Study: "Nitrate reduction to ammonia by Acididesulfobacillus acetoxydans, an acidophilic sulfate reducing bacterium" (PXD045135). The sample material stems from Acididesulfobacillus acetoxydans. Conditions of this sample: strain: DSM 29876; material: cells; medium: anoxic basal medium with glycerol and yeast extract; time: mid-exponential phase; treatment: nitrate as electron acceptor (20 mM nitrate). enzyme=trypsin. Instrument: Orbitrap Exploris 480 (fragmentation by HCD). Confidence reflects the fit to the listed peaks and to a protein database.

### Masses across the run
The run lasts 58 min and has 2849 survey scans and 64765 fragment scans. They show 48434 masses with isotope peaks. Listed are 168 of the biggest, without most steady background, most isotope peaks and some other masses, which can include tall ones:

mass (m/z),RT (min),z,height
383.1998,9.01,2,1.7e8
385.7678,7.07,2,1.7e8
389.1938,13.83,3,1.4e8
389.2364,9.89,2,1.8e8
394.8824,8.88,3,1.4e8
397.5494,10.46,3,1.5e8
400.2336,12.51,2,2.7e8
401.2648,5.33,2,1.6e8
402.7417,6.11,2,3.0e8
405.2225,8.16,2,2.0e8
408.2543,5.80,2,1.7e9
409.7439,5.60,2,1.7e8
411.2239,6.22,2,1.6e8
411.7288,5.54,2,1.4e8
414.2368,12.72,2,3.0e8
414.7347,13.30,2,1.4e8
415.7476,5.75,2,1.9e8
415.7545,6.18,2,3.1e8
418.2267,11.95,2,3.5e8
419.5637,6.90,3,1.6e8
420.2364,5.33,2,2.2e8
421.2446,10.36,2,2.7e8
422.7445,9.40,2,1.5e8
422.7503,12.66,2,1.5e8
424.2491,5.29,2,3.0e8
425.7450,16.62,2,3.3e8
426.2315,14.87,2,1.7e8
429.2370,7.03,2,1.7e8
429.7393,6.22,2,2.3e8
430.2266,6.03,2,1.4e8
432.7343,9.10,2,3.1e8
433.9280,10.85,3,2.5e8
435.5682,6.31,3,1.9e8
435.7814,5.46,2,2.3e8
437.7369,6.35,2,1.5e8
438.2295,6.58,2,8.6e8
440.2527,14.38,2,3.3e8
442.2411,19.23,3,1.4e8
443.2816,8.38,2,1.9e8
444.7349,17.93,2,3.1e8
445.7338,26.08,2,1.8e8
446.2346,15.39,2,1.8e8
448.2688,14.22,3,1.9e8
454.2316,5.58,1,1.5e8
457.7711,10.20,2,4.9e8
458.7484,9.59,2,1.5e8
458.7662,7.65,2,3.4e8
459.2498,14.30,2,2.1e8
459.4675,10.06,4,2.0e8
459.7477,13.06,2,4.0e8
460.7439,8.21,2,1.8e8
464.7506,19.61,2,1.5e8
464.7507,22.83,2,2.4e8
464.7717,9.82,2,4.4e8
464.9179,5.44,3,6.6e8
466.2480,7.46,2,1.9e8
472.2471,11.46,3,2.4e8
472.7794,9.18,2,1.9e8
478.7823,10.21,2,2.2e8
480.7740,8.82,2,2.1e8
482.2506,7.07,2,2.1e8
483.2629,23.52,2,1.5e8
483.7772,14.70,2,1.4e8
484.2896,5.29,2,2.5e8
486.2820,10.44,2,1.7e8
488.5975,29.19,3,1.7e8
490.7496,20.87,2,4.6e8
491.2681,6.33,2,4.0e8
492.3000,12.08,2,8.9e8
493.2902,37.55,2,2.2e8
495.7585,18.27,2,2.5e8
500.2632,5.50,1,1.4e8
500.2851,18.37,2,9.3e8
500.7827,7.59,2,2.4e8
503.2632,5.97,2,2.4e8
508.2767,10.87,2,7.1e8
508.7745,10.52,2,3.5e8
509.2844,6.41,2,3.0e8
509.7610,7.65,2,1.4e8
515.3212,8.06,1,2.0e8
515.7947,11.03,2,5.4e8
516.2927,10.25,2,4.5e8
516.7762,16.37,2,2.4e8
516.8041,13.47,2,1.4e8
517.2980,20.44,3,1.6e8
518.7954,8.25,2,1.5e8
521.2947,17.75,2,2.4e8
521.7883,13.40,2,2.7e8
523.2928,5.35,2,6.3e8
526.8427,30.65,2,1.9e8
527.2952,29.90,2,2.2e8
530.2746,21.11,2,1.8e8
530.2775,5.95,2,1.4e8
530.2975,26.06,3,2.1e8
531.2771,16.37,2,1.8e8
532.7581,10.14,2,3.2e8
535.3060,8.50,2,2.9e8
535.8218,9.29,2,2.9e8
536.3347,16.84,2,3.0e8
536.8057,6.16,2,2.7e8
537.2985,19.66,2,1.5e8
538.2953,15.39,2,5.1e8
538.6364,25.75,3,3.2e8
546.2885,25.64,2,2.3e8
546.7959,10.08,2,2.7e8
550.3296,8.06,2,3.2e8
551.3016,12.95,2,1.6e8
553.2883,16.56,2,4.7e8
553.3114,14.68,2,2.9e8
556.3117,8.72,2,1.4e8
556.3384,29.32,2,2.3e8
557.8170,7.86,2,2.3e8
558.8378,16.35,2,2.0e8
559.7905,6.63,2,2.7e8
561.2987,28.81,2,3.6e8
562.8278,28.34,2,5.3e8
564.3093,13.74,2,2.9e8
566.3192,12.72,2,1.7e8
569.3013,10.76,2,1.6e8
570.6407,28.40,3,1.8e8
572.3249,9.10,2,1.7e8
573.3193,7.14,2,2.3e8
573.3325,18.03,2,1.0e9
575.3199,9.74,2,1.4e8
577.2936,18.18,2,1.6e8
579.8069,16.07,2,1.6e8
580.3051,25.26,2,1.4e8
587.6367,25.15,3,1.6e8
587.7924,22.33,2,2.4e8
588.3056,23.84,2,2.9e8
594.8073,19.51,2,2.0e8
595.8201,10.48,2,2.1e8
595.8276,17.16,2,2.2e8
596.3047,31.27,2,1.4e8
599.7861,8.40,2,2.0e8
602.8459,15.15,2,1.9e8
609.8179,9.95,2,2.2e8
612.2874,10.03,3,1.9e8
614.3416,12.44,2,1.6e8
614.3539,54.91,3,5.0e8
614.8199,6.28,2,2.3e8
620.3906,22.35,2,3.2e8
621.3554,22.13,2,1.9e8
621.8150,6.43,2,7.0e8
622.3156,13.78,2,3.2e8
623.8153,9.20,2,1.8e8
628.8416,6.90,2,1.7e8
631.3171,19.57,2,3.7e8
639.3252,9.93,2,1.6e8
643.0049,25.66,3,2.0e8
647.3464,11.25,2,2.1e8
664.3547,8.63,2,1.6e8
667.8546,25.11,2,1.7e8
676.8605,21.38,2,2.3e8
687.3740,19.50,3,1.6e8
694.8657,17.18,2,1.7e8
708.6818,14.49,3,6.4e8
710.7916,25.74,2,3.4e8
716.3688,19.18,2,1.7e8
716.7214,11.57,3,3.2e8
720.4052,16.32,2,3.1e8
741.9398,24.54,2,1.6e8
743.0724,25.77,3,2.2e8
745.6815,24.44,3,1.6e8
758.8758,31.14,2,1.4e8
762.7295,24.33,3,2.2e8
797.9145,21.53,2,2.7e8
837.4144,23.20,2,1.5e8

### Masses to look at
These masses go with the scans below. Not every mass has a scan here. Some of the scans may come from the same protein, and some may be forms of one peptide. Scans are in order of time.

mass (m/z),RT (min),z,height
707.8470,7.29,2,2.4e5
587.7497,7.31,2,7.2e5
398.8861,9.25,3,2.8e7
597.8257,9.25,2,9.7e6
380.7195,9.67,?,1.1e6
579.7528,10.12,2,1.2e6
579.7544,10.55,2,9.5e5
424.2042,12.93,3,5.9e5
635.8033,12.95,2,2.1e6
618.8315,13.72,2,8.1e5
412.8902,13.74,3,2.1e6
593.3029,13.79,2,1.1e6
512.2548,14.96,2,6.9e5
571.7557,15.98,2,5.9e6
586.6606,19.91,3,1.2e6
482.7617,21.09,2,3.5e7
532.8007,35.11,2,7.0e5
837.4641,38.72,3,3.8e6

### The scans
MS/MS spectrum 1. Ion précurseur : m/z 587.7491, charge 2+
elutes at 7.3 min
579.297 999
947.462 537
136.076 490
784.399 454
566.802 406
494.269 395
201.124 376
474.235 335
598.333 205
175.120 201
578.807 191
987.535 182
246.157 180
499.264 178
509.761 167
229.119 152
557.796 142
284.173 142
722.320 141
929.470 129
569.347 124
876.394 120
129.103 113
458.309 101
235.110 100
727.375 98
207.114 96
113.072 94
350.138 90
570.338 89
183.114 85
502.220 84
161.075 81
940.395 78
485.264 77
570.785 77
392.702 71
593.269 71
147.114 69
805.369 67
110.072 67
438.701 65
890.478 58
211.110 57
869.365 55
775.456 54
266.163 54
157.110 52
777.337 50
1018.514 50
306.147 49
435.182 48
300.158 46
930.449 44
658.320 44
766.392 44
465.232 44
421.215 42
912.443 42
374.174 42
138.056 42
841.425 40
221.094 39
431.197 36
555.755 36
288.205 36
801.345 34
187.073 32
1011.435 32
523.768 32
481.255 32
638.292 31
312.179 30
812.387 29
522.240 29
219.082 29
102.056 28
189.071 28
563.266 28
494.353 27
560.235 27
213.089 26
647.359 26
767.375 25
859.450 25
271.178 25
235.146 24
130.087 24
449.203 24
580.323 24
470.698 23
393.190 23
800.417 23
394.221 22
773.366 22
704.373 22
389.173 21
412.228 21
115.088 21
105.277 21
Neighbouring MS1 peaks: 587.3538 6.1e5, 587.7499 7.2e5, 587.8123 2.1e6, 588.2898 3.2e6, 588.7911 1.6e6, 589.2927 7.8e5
Peptide: YAAM[+15.9949]EAEM[+15.9949]AR
ID confidence: firm
Labelled peaks:
immonium E 102.056
immonium Y 136.076
y1-H2O 157.110
y1 175.120
a2 207.114
b2 235.110
y2 246.157
b3 306.147
y3 393.190
y7^2 435.182
y8-CH4SO^2 438.701
y8^2 470.698
y4 522.240
p-CH4SO^2 555.755
y5 593.269
y6-CH4SO 658.320
y6 722.320
y7 869.365
y8-CH4SO 876.394
y8 940.395
y9 1011.435
Further peaks fit a co-eluting peptide: EVYGEVSQHK, charge 2, m/z 588.29; its peaks: y1 147.114, b2 229.119, y2 284.173, y4 499.264, y5 598.333, y6 727.375, y7 784.399, y8 947.462

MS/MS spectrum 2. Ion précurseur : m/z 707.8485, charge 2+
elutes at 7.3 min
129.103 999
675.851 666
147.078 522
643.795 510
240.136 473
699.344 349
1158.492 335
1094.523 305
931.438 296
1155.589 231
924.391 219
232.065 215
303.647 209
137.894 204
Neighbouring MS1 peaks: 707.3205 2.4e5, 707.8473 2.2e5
Peptide: KKYAAMEAEM[+15.9949]AR
ID confidence: tentative
Alternatives: KKYAAM[+15.9949]EAEMAR (speculative)
Labelled peaks (first sequence):
y11^2 643.795
p-NH3^2 699.344
y8 924.391
y10 1158.492

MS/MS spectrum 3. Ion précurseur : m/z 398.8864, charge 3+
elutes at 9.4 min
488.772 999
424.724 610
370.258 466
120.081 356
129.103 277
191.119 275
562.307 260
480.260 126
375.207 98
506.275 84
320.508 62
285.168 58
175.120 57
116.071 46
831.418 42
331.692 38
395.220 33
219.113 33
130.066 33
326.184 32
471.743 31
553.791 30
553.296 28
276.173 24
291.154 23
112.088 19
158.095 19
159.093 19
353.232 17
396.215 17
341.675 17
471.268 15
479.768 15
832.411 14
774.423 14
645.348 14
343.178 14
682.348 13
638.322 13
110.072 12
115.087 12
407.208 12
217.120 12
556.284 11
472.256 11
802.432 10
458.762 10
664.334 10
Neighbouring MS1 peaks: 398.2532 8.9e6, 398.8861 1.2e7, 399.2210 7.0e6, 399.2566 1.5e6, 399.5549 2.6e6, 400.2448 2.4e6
Peptide: AFKGERPSFR
ID confidence: firm
Labelled peaks:
immonium R-NH3 112.088
immonium F 120.081
y1-NH3 158.095
y1 175.120
a2 191.119
b2 219.113
int FK 276.173
y8^3 326.184
y5^2 331.692
y9^3 375.207
y6^2 396.215
y7^2 424.724
int KGER 471.268
y8-H2O^2 479.768
y8-NH3^2 480.260
y8^2 488.772
y4 506.275
y9-NH3^2 553.791
y9^2 562.307
y5-NH3 645.348
y7-NH3 831.418

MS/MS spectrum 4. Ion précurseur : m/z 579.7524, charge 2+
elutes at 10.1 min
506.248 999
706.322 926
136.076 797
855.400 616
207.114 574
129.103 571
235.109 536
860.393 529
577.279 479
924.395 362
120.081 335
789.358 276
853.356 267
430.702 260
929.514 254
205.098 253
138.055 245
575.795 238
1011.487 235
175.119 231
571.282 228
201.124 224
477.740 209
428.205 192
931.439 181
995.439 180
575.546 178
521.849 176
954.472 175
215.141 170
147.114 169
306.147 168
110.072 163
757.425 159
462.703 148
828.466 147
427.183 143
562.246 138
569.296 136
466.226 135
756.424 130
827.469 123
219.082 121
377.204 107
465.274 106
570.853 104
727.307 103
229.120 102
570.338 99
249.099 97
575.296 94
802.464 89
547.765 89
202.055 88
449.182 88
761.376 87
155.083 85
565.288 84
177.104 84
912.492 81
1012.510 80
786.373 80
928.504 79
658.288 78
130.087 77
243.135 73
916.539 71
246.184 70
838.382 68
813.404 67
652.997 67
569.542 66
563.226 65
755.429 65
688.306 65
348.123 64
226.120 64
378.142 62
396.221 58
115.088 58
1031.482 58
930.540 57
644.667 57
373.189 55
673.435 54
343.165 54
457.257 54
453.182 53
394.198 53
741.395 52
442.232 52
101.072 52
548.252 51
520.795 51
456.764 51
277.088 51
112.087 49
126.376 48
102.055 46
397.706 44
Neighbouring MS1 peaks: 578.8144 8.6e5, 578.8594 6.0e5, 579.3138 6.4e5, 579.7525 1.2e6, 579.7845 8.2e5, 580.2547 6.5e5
Against scan 1, the neutral mass is about 15.99 Da lighter. Shared peaks include that scan's b2, b3 and y1. Moved by the same mass, divided by the ion's charge: scan 1's y5 to 577.279, y6 to 706.322, y7 to 853.356, y7^2 to 427.183, y8 to 924.395.
Peptide: YAAM[+15.9949]EAEMAR
ID confidence: firm
Labelled peaks:
immonium E 102.055
immonium R-NH3 112.087
immonium Y 136.076
y1 175.119
a2 207.114
b2 235.109
b3 306.147
int AM[+15.9949]E 348.123
y7^2 427.183
y8-CH4SO^2 430.702
b4 453.182
y8^2 462.703
y5 577.279
y6-H2O 688.306
y6 706.322
y7-CH4SO 789.358
y7 853.356
y8-CH4SO 860.393
y8 924.395
y9-CH4SO 931.439
y9 995.439

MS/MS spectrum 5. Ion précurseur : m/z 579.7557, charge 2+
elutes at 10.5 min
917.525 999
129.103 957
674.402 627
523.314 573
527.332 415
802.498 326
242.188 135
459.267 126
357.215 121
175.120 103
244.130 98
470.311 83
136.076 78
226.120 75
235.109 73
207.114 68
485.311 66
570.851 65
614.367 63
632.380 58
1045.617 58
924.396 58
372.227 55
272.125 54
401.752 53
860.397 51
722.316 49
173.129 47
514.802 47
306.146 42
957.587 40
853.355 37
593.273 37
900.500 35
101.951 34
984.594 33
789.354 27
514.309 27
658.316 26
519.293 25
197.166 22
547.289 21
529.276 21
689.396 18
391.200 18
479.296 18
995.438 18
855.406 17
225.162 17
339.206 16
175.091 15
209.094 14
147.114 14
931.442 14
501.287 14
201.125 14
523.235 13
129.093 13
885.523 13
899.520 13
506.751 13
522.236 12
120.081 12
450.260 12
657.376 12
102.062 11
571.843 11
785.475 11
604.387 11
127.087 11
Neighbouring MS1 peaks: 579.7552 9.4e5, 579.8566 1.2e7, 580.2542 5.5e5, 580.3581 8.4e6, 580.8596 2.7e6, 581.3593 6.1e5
Same precursor as scan 4 and at about the same time. A modification may sit on another residue here, which would move the fragments between the two sites. Shared peaks include that scan's b2, b3, y1, y7, y8 and y9.
Peptide: YAAMEAEM[+15.9949]AR
ID confidence: good
Labelled peaks:
immonium Y 136.076
y1 175.120
a2 207.114
b2 235.109
b3 306.146
y4 522.236
y5-CH4SO 529.276
y5 593.273
y6-CH4SO 658.316
y6 722.316
y7-CH4SO 789.354
y7 853.355
y8-CH4SO 860.397
y8 924.396
y9 995.438
Further peaks fit a co-eluting peptide: IKDKFGPVVR, charge 2, m/z 579.86; its peaks: b2 242.188, b3 357.215, y4 470.311, b4 485.311, y5 527.332, b5 632.380, y6 674.402, b6 689.396, y7 802.498, b8 885.523, y8 917.525, b9 984.594, y9 1045.617

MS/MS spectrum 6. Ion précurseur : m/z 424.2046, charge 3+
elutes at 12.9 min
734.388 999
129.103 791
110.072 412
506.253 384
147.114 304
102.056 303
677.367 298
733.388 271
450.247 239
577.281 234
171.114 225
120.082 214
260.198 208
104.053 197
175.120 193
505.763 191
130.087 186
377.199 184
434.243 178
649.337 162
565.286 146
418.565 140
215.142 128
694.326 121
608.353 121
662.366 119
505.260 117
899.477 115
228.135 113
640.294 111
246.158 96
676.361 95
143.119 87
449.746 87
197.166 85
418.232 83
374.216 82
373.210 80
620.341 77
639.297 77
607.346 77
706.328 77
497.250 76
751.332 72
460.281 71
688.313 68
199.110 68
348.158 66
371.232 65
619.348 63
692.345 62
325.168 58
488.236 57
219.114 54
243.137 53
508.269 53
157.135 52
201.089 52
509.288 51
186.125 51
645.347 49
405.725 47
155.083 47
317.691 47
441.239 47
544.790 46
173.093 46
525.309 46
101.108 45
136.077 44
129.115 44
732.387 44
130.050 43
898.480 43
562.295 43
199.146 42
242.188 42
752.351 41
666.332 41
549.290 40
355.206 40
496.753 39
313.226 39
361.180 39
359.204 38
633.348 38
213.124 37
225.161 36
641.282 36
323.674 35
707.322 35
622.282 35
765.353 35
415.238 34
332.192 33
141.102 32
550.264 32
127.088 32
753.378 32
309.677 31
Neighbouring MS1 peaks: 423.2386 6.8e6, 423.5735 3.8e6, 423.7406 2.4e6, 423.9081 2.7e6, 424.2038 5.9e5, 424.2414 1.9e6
Against scan 4, this peptide measures about 112.10 Da heavier. Recurring here: that scan's y1, y5 and y6. Moved by the same mass: scan 4's b4 to 565.286 (b5 here).
Peptide: KYAAMEAEMAR
ID confidence: firm
Labelled peaks:
a1 101.108
immonium E 102.056
immonium M 104.053
immonium R 129.115
immonium Y 136.077
y1 175.120
y2 246.158
y3 377.199
b4 434.243
y4-H2O 488.236
b5 565.286
y5 577.281
a6 666.332
y6-H2O 688.313
b6 694.326
y6 706.328
Further peaks fit a co-eluting peptide: KIEPGHFAEIK, charge 3, m/z 423.57; its peaks: y1 147.114, b2 242.188, y2 260.198, b3 371.232, y4 460.281, b5 525.309, y5 607.346, b6 662.366, y8 898.480

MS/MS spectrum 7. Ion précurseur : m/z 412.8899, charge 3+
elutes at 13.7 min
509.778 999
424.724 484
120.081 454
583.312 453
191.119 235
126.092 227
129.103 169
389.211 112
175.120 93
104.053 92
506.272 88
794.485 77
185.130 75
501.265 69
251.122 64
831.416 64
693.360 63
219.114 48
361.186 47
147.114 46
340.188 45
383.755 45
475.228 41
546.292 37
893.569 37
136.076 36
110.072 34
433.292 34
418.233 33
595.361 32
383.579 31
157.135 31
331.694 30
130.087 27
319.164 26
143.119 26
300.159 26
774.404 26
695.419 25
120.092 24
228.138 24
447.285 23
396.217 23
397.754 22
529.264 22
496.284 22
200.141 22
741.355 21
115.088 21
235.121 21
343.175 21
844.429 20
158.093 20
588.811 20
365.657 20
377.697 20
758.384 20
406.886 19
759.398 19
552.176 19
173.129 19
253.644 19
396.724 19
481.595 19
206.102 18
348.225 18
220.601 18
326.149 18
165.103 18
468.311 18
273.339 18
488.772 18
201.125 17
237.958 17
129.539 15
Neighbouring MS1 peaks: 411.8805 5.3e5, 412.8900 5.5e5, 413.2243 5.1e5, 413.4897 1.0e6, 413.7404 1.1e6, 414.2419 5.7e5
Compared with scan 3, this peptide measures about 42.01 Da heavier. Shared peaks include scan 3's b2, y1, y4, y5^2, y6^2 and y7^2. Shifted by that mass, divided by the ion's charge: that scan's y8^2 to 509.778, y8^3 to 340.188, y9^2 to 583.312, y9^3 to 389.211.
Peptide: AFK[+42.0106]GERPSFR
ID confidence: firm
Labelled peaks:
immonium F 120.081
immonium K(ac)-NH3 126.092
immonium K(ac) 143.119
y1-NH3 158.093
y1 175.120
a2 191.119
b2 219.114
y4^2 253.644
y5^2 331.694
y8^3 340.188
int GER 343.175
y9^3 389.211
y6^2 396.217
p-H2O^3 406.886
y7^2 424.724
y8-NH3^2 501.265
y4 506.272
y8^2 509.778
y9^2 583.312
y6-NH3 774.404
y7-NH3 831.416

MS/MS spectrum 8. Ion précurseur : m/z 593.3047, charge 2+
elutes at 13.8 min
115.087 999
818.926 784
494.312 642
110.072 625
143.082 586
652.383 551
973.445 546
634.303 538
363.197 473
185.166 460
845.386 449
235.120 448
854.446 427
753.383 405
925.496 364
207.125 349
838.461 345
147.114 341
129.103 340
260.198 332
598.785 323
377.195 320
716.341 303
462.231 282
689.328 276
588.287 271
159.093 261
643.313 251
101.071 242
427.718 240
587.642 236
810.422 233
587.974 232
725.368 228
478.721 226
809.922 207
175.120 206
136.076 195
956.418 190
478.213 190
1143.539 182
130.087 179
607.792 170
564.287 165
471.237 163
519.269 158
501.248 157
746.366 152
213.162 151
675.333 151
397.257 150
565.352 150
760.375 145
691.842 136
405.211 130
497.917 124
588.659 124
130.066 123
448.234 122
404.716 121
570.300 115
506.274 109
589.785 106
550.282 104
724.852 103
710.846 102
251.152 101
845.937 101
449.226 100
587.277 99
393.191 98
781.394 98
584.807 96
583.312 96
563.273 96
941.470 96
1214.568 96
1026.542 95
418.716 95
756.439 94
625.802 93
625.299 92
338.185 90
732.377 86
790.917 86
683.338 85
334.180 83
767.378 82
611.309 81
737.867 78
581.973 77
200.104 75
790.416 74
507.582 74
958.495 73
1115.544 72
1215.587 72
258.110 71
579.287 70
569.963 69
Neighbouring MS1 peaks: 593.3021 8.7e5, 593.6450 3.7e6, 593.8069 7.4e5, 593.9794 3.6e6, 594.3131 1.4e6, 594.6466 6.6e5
Peptide: VLQEQSYYR
ID confidence: good
Labelled peaks:
immonium Q 101.071
immonium Y 136.076
y1 175.120
a2 185.166
b2 213.162
y2 338.185
y3 501.248
y4 588.287
y5 716.341
y6 845.386
y7-NH3 956.418
y7 973.445
Further peaks fit a co-eluting peptide: AAGYRPHTSWSAPHIK, charge 3, m/z 593.64; its peaks: b2 143.082, y1 147.114, b3 200.104, y2 260.198, y3 397.257, y4 494.312, b5 519.269, y5 565.352, y6 652.383, b7 753.383, y7 838.461, y8 925.496, b9 941.470, y9 1026.542

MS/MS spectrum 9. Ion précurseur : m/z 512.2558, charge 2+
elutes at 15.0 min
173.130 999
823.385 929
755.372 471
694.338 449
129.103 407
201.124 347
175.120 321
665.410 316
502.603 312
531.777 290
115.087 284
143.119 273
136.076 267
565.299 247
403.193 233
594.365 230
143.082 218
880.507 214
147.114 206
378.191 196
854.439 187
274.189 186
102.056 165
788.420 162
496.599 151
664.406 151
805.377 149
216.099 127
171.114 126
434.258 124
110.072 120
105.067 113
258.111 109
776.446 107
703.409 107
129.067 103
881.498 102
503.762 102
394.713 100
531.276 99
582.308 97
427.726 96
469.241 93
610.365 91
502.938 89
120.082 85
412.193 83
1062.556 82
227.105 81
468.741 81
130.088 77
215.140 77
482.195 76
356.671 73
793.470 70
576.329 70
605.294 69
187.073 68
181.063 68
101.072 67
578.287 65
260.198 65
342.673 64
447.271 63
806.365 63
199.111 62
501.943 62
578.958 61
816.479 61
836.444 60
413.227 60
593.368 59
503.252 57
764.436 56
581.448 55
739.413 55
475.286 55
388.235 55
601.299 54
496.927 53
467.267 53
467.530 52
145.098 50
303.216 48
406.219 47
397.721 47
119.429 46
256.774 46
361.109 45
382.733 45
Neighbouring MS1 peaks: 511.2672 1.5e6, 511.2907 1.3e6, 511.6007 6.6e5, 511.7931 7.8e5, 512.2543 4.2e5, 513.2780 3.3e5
Peptide: SLEEMMKR
ID confidence: firm
Labelled peaks:
immonium E 102.056
a2 173.130
y1 175.120
b2 201.124
y2 303.216
y6-H2O^2 403.193
y6^2 412.193
y3 434.258
y7^2 468.741
y7^2 M+1 469.241
p-H2O^2 503.252
y4 565.299
y5 694.338
y6-H2O 805.377
y6-NH3 806.365
y6 823.385

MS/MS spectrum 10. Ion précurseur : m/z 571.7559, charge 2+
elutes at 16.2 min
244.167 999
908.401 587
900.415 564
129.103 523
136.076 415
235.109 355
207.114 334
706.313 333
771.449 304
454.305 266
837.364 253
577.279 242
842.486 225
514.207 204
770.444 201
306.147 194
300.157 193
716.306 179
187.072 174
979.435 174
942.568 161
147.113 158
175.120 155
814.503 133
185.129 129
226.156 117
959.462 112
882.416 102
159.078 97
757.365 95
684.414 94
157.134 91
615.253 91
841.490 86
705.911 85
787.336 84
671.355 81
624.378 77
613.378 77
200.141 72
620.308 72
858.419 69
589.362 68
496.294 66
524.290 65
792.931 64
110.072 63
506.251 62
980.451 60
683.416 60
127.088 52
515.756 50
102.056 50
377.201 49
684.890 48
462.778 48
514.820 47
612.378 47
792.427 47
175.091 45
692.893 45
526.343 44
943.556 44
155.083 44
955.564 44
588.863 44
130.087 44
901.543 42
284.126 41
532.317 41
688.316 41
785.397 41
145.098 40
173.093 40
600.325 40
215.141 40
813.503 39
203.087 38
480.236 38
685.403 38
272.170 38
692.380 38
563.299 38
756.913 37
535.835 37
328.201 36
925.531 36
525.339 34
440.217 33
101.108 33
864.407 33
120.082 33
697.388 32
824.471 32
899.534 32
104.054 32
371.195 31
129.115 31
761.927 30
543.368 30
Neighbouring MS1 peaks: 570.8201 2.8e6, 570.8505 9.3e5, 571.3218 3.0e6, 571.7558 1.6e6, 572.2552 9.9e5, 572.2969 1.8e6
Against scan 4, this peptide measures about 15.99 Da lighter. The peaks in common include that scan's b2, b3, y1 and y5. Shifted by that mass: that scan's y7 to 837.364, y8 to 908.401, y9 to 979.435.
Peptide: YAAMEAEMAR
ID confidence: firm
Labelled peaks:
immonium E 102.056
immonium M 104.054
immonium R 129.115
immonium Y 136.076
y1 175.120
a2 207.114
b2 235.109
b3 306.147
y3 377.201
y5 577.279
y6-H2O 688.316
y7 837.364
y8 908.401
y9 979.435
Further peaks fit a co-eluting peptide: DALASASAPPIK, charge 2, m/z 570.82; its peaks: y1 147.113, b2 187.072, b3 300.157, b4 371.195, y4 454.305, y5 525.339, y6 612.378, y7 683.416, y8 770.444

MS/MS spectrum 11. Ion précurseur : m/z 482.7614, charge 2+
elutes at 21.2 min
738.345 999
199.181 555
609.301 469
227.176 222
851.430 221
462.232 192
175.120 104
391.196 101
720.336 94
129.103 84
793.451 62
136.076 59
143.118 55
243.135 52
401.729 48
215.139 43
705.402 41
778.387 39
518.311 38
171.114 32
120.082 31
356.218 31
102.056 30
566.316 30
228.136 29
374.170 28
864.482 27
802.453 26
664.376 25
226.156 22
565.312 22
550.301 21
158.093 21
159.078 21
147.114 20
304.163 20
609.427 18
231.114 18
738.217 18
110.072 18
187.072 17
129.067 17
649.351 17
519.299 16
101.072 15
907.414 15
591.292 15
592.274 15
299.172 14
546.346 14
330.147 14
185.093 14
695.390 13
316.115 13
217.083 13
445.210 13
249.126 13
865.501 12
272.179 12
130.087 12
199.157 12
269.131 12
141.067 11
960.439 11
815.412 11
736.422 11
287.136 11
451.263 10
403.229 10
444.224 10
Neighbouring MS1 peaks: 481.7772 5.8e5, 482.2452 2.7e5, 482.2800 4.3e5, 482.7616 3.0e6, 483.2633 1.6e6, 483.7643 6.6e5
Peptide: LLEFASER
ID confidence: firm
Labelled peaks:
immonium E 102.056
immonium F 120.082
int AS-H2O 141.067
y1-NH3 158.093
int AS 159.078
y1 175.120
a2 199.181
int LE-CO 215.139
int SE 217.083
b2 227.176
int LE 243.135
y2-NH3 287.136
y2 304.163
b3 356.218
y3-NH3 374.170
y3 391.196
y4-H2O 444.224
y4-NH3 445.210
y4 462.232
y5-H2O 591.292
y5-NH3 592.274
y5 609.301
y6-H2O 720.336
y6 738.345
y7 851.430
Further peaks fit a co-eluting peptide: VAGAVGFSVR, charge 2, m/z 481.78; its peaks: b2 171.114, b3 228.136, b4 299.172, y5 565.312, y6 664.376

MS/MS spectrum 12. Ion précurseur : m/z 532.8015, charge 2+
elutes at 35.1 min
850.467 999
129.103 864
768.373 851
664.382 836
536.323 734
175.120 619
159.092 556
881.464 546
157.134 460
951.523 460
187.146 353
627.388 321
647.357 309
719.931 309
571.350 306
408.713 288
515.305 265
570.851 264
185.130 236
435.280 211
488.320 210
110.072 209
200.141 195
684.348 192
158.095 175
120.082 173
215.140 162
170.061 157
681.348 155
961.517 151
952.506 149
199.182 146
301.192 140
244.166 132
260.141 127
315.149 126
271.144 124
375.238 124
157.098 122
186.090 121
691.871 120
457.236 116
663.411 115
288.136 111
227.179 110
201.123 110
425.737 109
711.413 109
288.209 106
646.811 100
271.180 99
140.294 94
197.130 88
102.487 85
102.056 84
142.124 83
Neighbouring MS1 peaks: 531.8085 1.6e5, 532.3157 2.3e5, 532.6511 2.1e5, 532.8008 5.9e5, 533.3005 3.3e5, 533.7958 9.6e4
Peptide: LTWQTFLR
ID confidence: firm
Labelled peaks:
immonium F 120.082
y1-NH3 158.095
immonium W 159.092
y1 175.120
a2 187.146
b2-H2O 197.130
b2 215.140
y2-NH3 271.180
y2 288.209
y6^2 425.737
y3 435.280
y4 536.323
y5-NH3 647.357
y5 664.382
y6 850.467
y7 951.523

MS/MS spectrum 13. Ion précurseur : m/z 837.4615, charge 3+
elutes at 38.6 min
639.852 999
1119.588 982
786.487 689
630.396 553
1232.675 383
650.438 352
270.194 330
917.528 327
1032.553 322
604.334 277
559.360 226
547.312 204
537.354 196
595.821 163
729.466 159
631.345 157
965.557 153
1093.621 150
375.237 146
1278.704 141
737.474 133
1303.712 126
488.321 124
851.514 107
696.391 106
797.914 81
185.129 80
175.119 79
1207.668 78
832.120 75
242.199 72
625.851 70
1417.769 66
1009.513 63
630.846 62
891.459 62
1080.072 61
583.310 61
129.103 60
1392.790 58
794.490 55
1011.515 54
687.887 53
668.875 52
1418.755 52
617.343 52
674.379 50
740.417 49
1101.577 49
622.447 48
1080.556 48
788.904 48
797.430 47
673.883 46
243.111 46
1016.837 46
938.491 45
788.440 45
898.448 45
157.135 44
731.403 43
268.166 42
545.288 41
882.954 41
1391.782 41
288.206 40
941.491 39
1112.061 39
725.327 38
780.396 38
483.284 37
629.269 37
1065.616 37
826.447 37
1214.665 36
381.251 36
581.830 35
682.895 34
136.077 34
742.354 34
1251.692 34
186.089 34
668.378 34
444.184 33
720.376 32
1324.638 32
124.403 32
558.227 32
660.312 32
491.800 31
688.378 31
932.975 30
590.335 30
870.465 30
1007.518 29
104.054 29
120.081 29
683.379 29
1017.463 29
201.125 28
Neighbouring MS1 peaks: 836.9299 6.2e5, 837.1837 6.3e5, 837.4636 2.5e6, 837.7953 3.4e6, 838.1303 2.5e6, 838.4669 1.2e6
Peptide: RLPGLLSGGNQNALSDMGVAALSLR
ID confidence: firm
Labelled peaks:
immonium M 104.054
int AL-CO 157.135
y1 175.119
int AL 185.129
int NA 186.089
int LS 201.125
a2 242.199
int NQ 243.111
int LPG 268.166
b2 270.194
y2 288.206
y3 375.237
int LPGL 381.251
b10^2 483.284
y4 488.321
b5 537.354
b11^2 547.312
y5 559.360
b12-NH3^2 595.821
b12^2 604.334
a6 622.447
y6 630.396
b13-H2O^2 630.846
b13-NH3^2 631.345
b13^2 639.852
b6 650.438
b14-NH3^2 687.887
b14^2 696.391
y7 729.466
b15-NH3^2 731.403
b7 737.474
y8 786.487
b16-NH3^2 788.904
b8 794.490
b16^2 797.430
b9 851.514
b18^2 891.459
y9 917.528
b10 965.557
y10 1032.553
a11 1065.616
b11 1093.621
y11-H2O 1101.577
y11 1119.588
b12 1207.668
y12-H2O 1214.665
y12 1232.675
b13 1278.704
y13 1303.712
b14 1391.782
b14 M+1 1392.790

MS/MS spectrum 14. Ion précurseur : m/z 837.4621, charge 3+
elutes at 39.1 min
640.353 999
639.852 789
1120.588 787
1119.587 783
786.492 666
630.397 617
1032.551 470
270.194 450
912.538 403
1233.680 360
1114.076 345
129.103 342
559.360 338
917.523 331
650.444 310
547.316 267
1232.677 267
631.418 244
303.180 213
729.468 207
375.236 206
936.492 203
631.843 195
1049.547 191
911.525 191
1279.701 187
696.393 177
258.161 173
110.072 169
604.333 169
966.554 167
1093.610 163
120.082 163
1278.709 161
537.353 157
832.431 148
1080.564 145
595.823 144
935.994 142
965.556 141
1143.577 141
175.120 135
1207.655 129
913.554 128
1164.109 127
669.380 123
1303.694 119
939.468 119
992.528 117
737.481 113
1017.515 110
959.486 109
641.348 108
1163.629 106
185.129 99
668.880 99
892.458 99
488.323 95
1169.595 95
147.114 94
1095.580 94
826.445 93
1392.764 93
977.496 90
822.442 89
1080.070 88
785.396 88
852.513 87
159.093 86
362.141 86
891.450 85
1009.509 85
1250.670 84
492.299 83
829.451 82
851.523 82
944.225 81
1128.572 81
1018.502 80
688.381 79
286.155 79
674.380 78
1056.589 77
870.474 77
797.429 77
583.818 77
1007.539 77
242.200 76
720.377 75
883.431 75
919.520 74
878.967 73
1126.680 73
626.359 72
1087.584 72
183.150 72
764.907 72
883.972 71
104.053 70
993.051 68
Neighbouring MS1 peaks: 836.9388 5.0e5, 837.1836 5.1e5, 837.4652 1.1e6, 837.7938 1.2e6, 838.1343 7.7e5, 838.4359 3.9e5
The same precursor as scan 13. The peaks in common include that scan's y6, y7, y8, y9, y10, y11, y12 and y13.
Peptide: RLPGLLSGGNQNALSDMGVAALSLR
ID confidence: firm
Labelled peaks:
immonium M 104.053
y1 175.120
int AL 185.129
a2 242.200
b2 270.194
y3 375.236
y4 488.323
b5 537.353
b11^2 547.316
y5 559.360
b12-NH3^2 595.823
b12^2 604.333
y6 630.397
b13^2 639.852
b13^2 M+1 640.353
b6 650.444
b14^2 696.393
y7 729.468
b7 737.481
y15-NH3^2 764.907
y8 786.492
b16^2 797.429
b9 851.523
b18^2 891.450
y9 917.523
b10 965.556
b10 M+1 966.554
y10 1032.551
b11 1093.610
y11 1119.587
y11 M+1 1120.588
b12 1207.655
y12 1232.677
y12 M+1 1233.680
b13 1278.709
y13 1303.694

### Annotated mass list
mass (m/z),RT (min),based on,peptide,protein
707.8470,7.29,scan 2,KKYAAMEAEM[+15.9949]AR (site uncertain),Formiminotransferase-cyclodeaminase protein (A0A8S0WLW6)
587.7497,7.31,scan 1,YAAM[+15.9949]EAEM[+15.9949]AR,Formiminotransferase-cyclodeaminase protein (A0A8S0WLW6)
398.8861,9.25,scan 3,AFKGERPSFR,Uncharacterized protein (A0A8S0WF46)
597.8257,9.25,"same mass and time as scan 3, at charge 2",AFKGERPSFR,Uncharacterized protein (A0A8S0WF46)
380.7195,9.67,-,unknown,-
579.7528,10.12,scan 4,YAAM[+15.9949]EAEMAR,Formiminotransferase-cyclodeaminase protein (A0A8S0WLW6)
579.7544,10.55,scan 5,YAAMEAEM[+15.9949]AR,Formiminotransferase-cyclodeaminase protein (A0A8S0WLW6)
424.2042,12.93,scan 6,KYAAMEAEMAR,Formiminotransferase-cyclodeaminase protein (A0A8S0WLW6)
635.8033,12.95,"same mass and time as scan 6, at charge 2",KYAAMEAEMAR,Formiminotransferase-cyclodeaminase protein (A0A8S0WLW6)
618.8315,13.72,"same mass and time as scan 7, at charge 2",AFK[+42.0106]GERPSFR,Uncharacterized protein (A0A8S0WF46)
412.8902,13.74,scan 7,AFK[+42.0106]GERPSFR,Uncharacterized protein (A0A8S0WF46)
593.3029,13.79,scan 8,VLQEQSYYR,RNA polymerase sigma factor 54 interaction domain protein (A0A8S0W332)
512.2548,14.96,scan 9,SLEEMMKR,RNA polymerase sigma factor 54 interaction domain protein (A0A8S0W332)
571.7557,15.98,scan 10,YAAMEAEMAR,Formiminotransferase-cyclodeaminase protein (A0A8S0WLW6)
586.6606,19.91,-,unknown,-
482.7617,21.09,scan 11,LLEFASER,Formiminotransferase-cyclodeaminase protein (A0A8S0WLW6)
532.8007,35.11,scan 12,LTWQTFLR,Uncharacterized protein (A0A8S0WF46)
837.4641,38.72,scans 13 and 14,RLPGLLSGGNQNALSDMGVAALSLR,Formiminotransferase-cyclodeaminase protein (A0A8S0WLW6)

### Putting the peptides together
- Scans 1, 2, 4, 5, 6, 10, 11, 13 and 14: 5 peptides of Formiminotransferase-cyclodeaminase protein (DEACI_0866, A0A8S0WLW6). These scans cover residues 49-68 and 131-155 of its 208 residues.
- Scans 3, 7 and 12: 2 peptides of Uncharacterized protein (DEACI_1315, A0A8S0WF46). These scans cover residues 9-16 and 142-151 of its 398 residues.
- Scans 8 and 9: 2 peptides of RNA polymerase sigma factor 54 interaction domain protein (DEACI_1912, A0A8S0W332). These scans cover residues 261-269 and 289-296 of its 452 residues.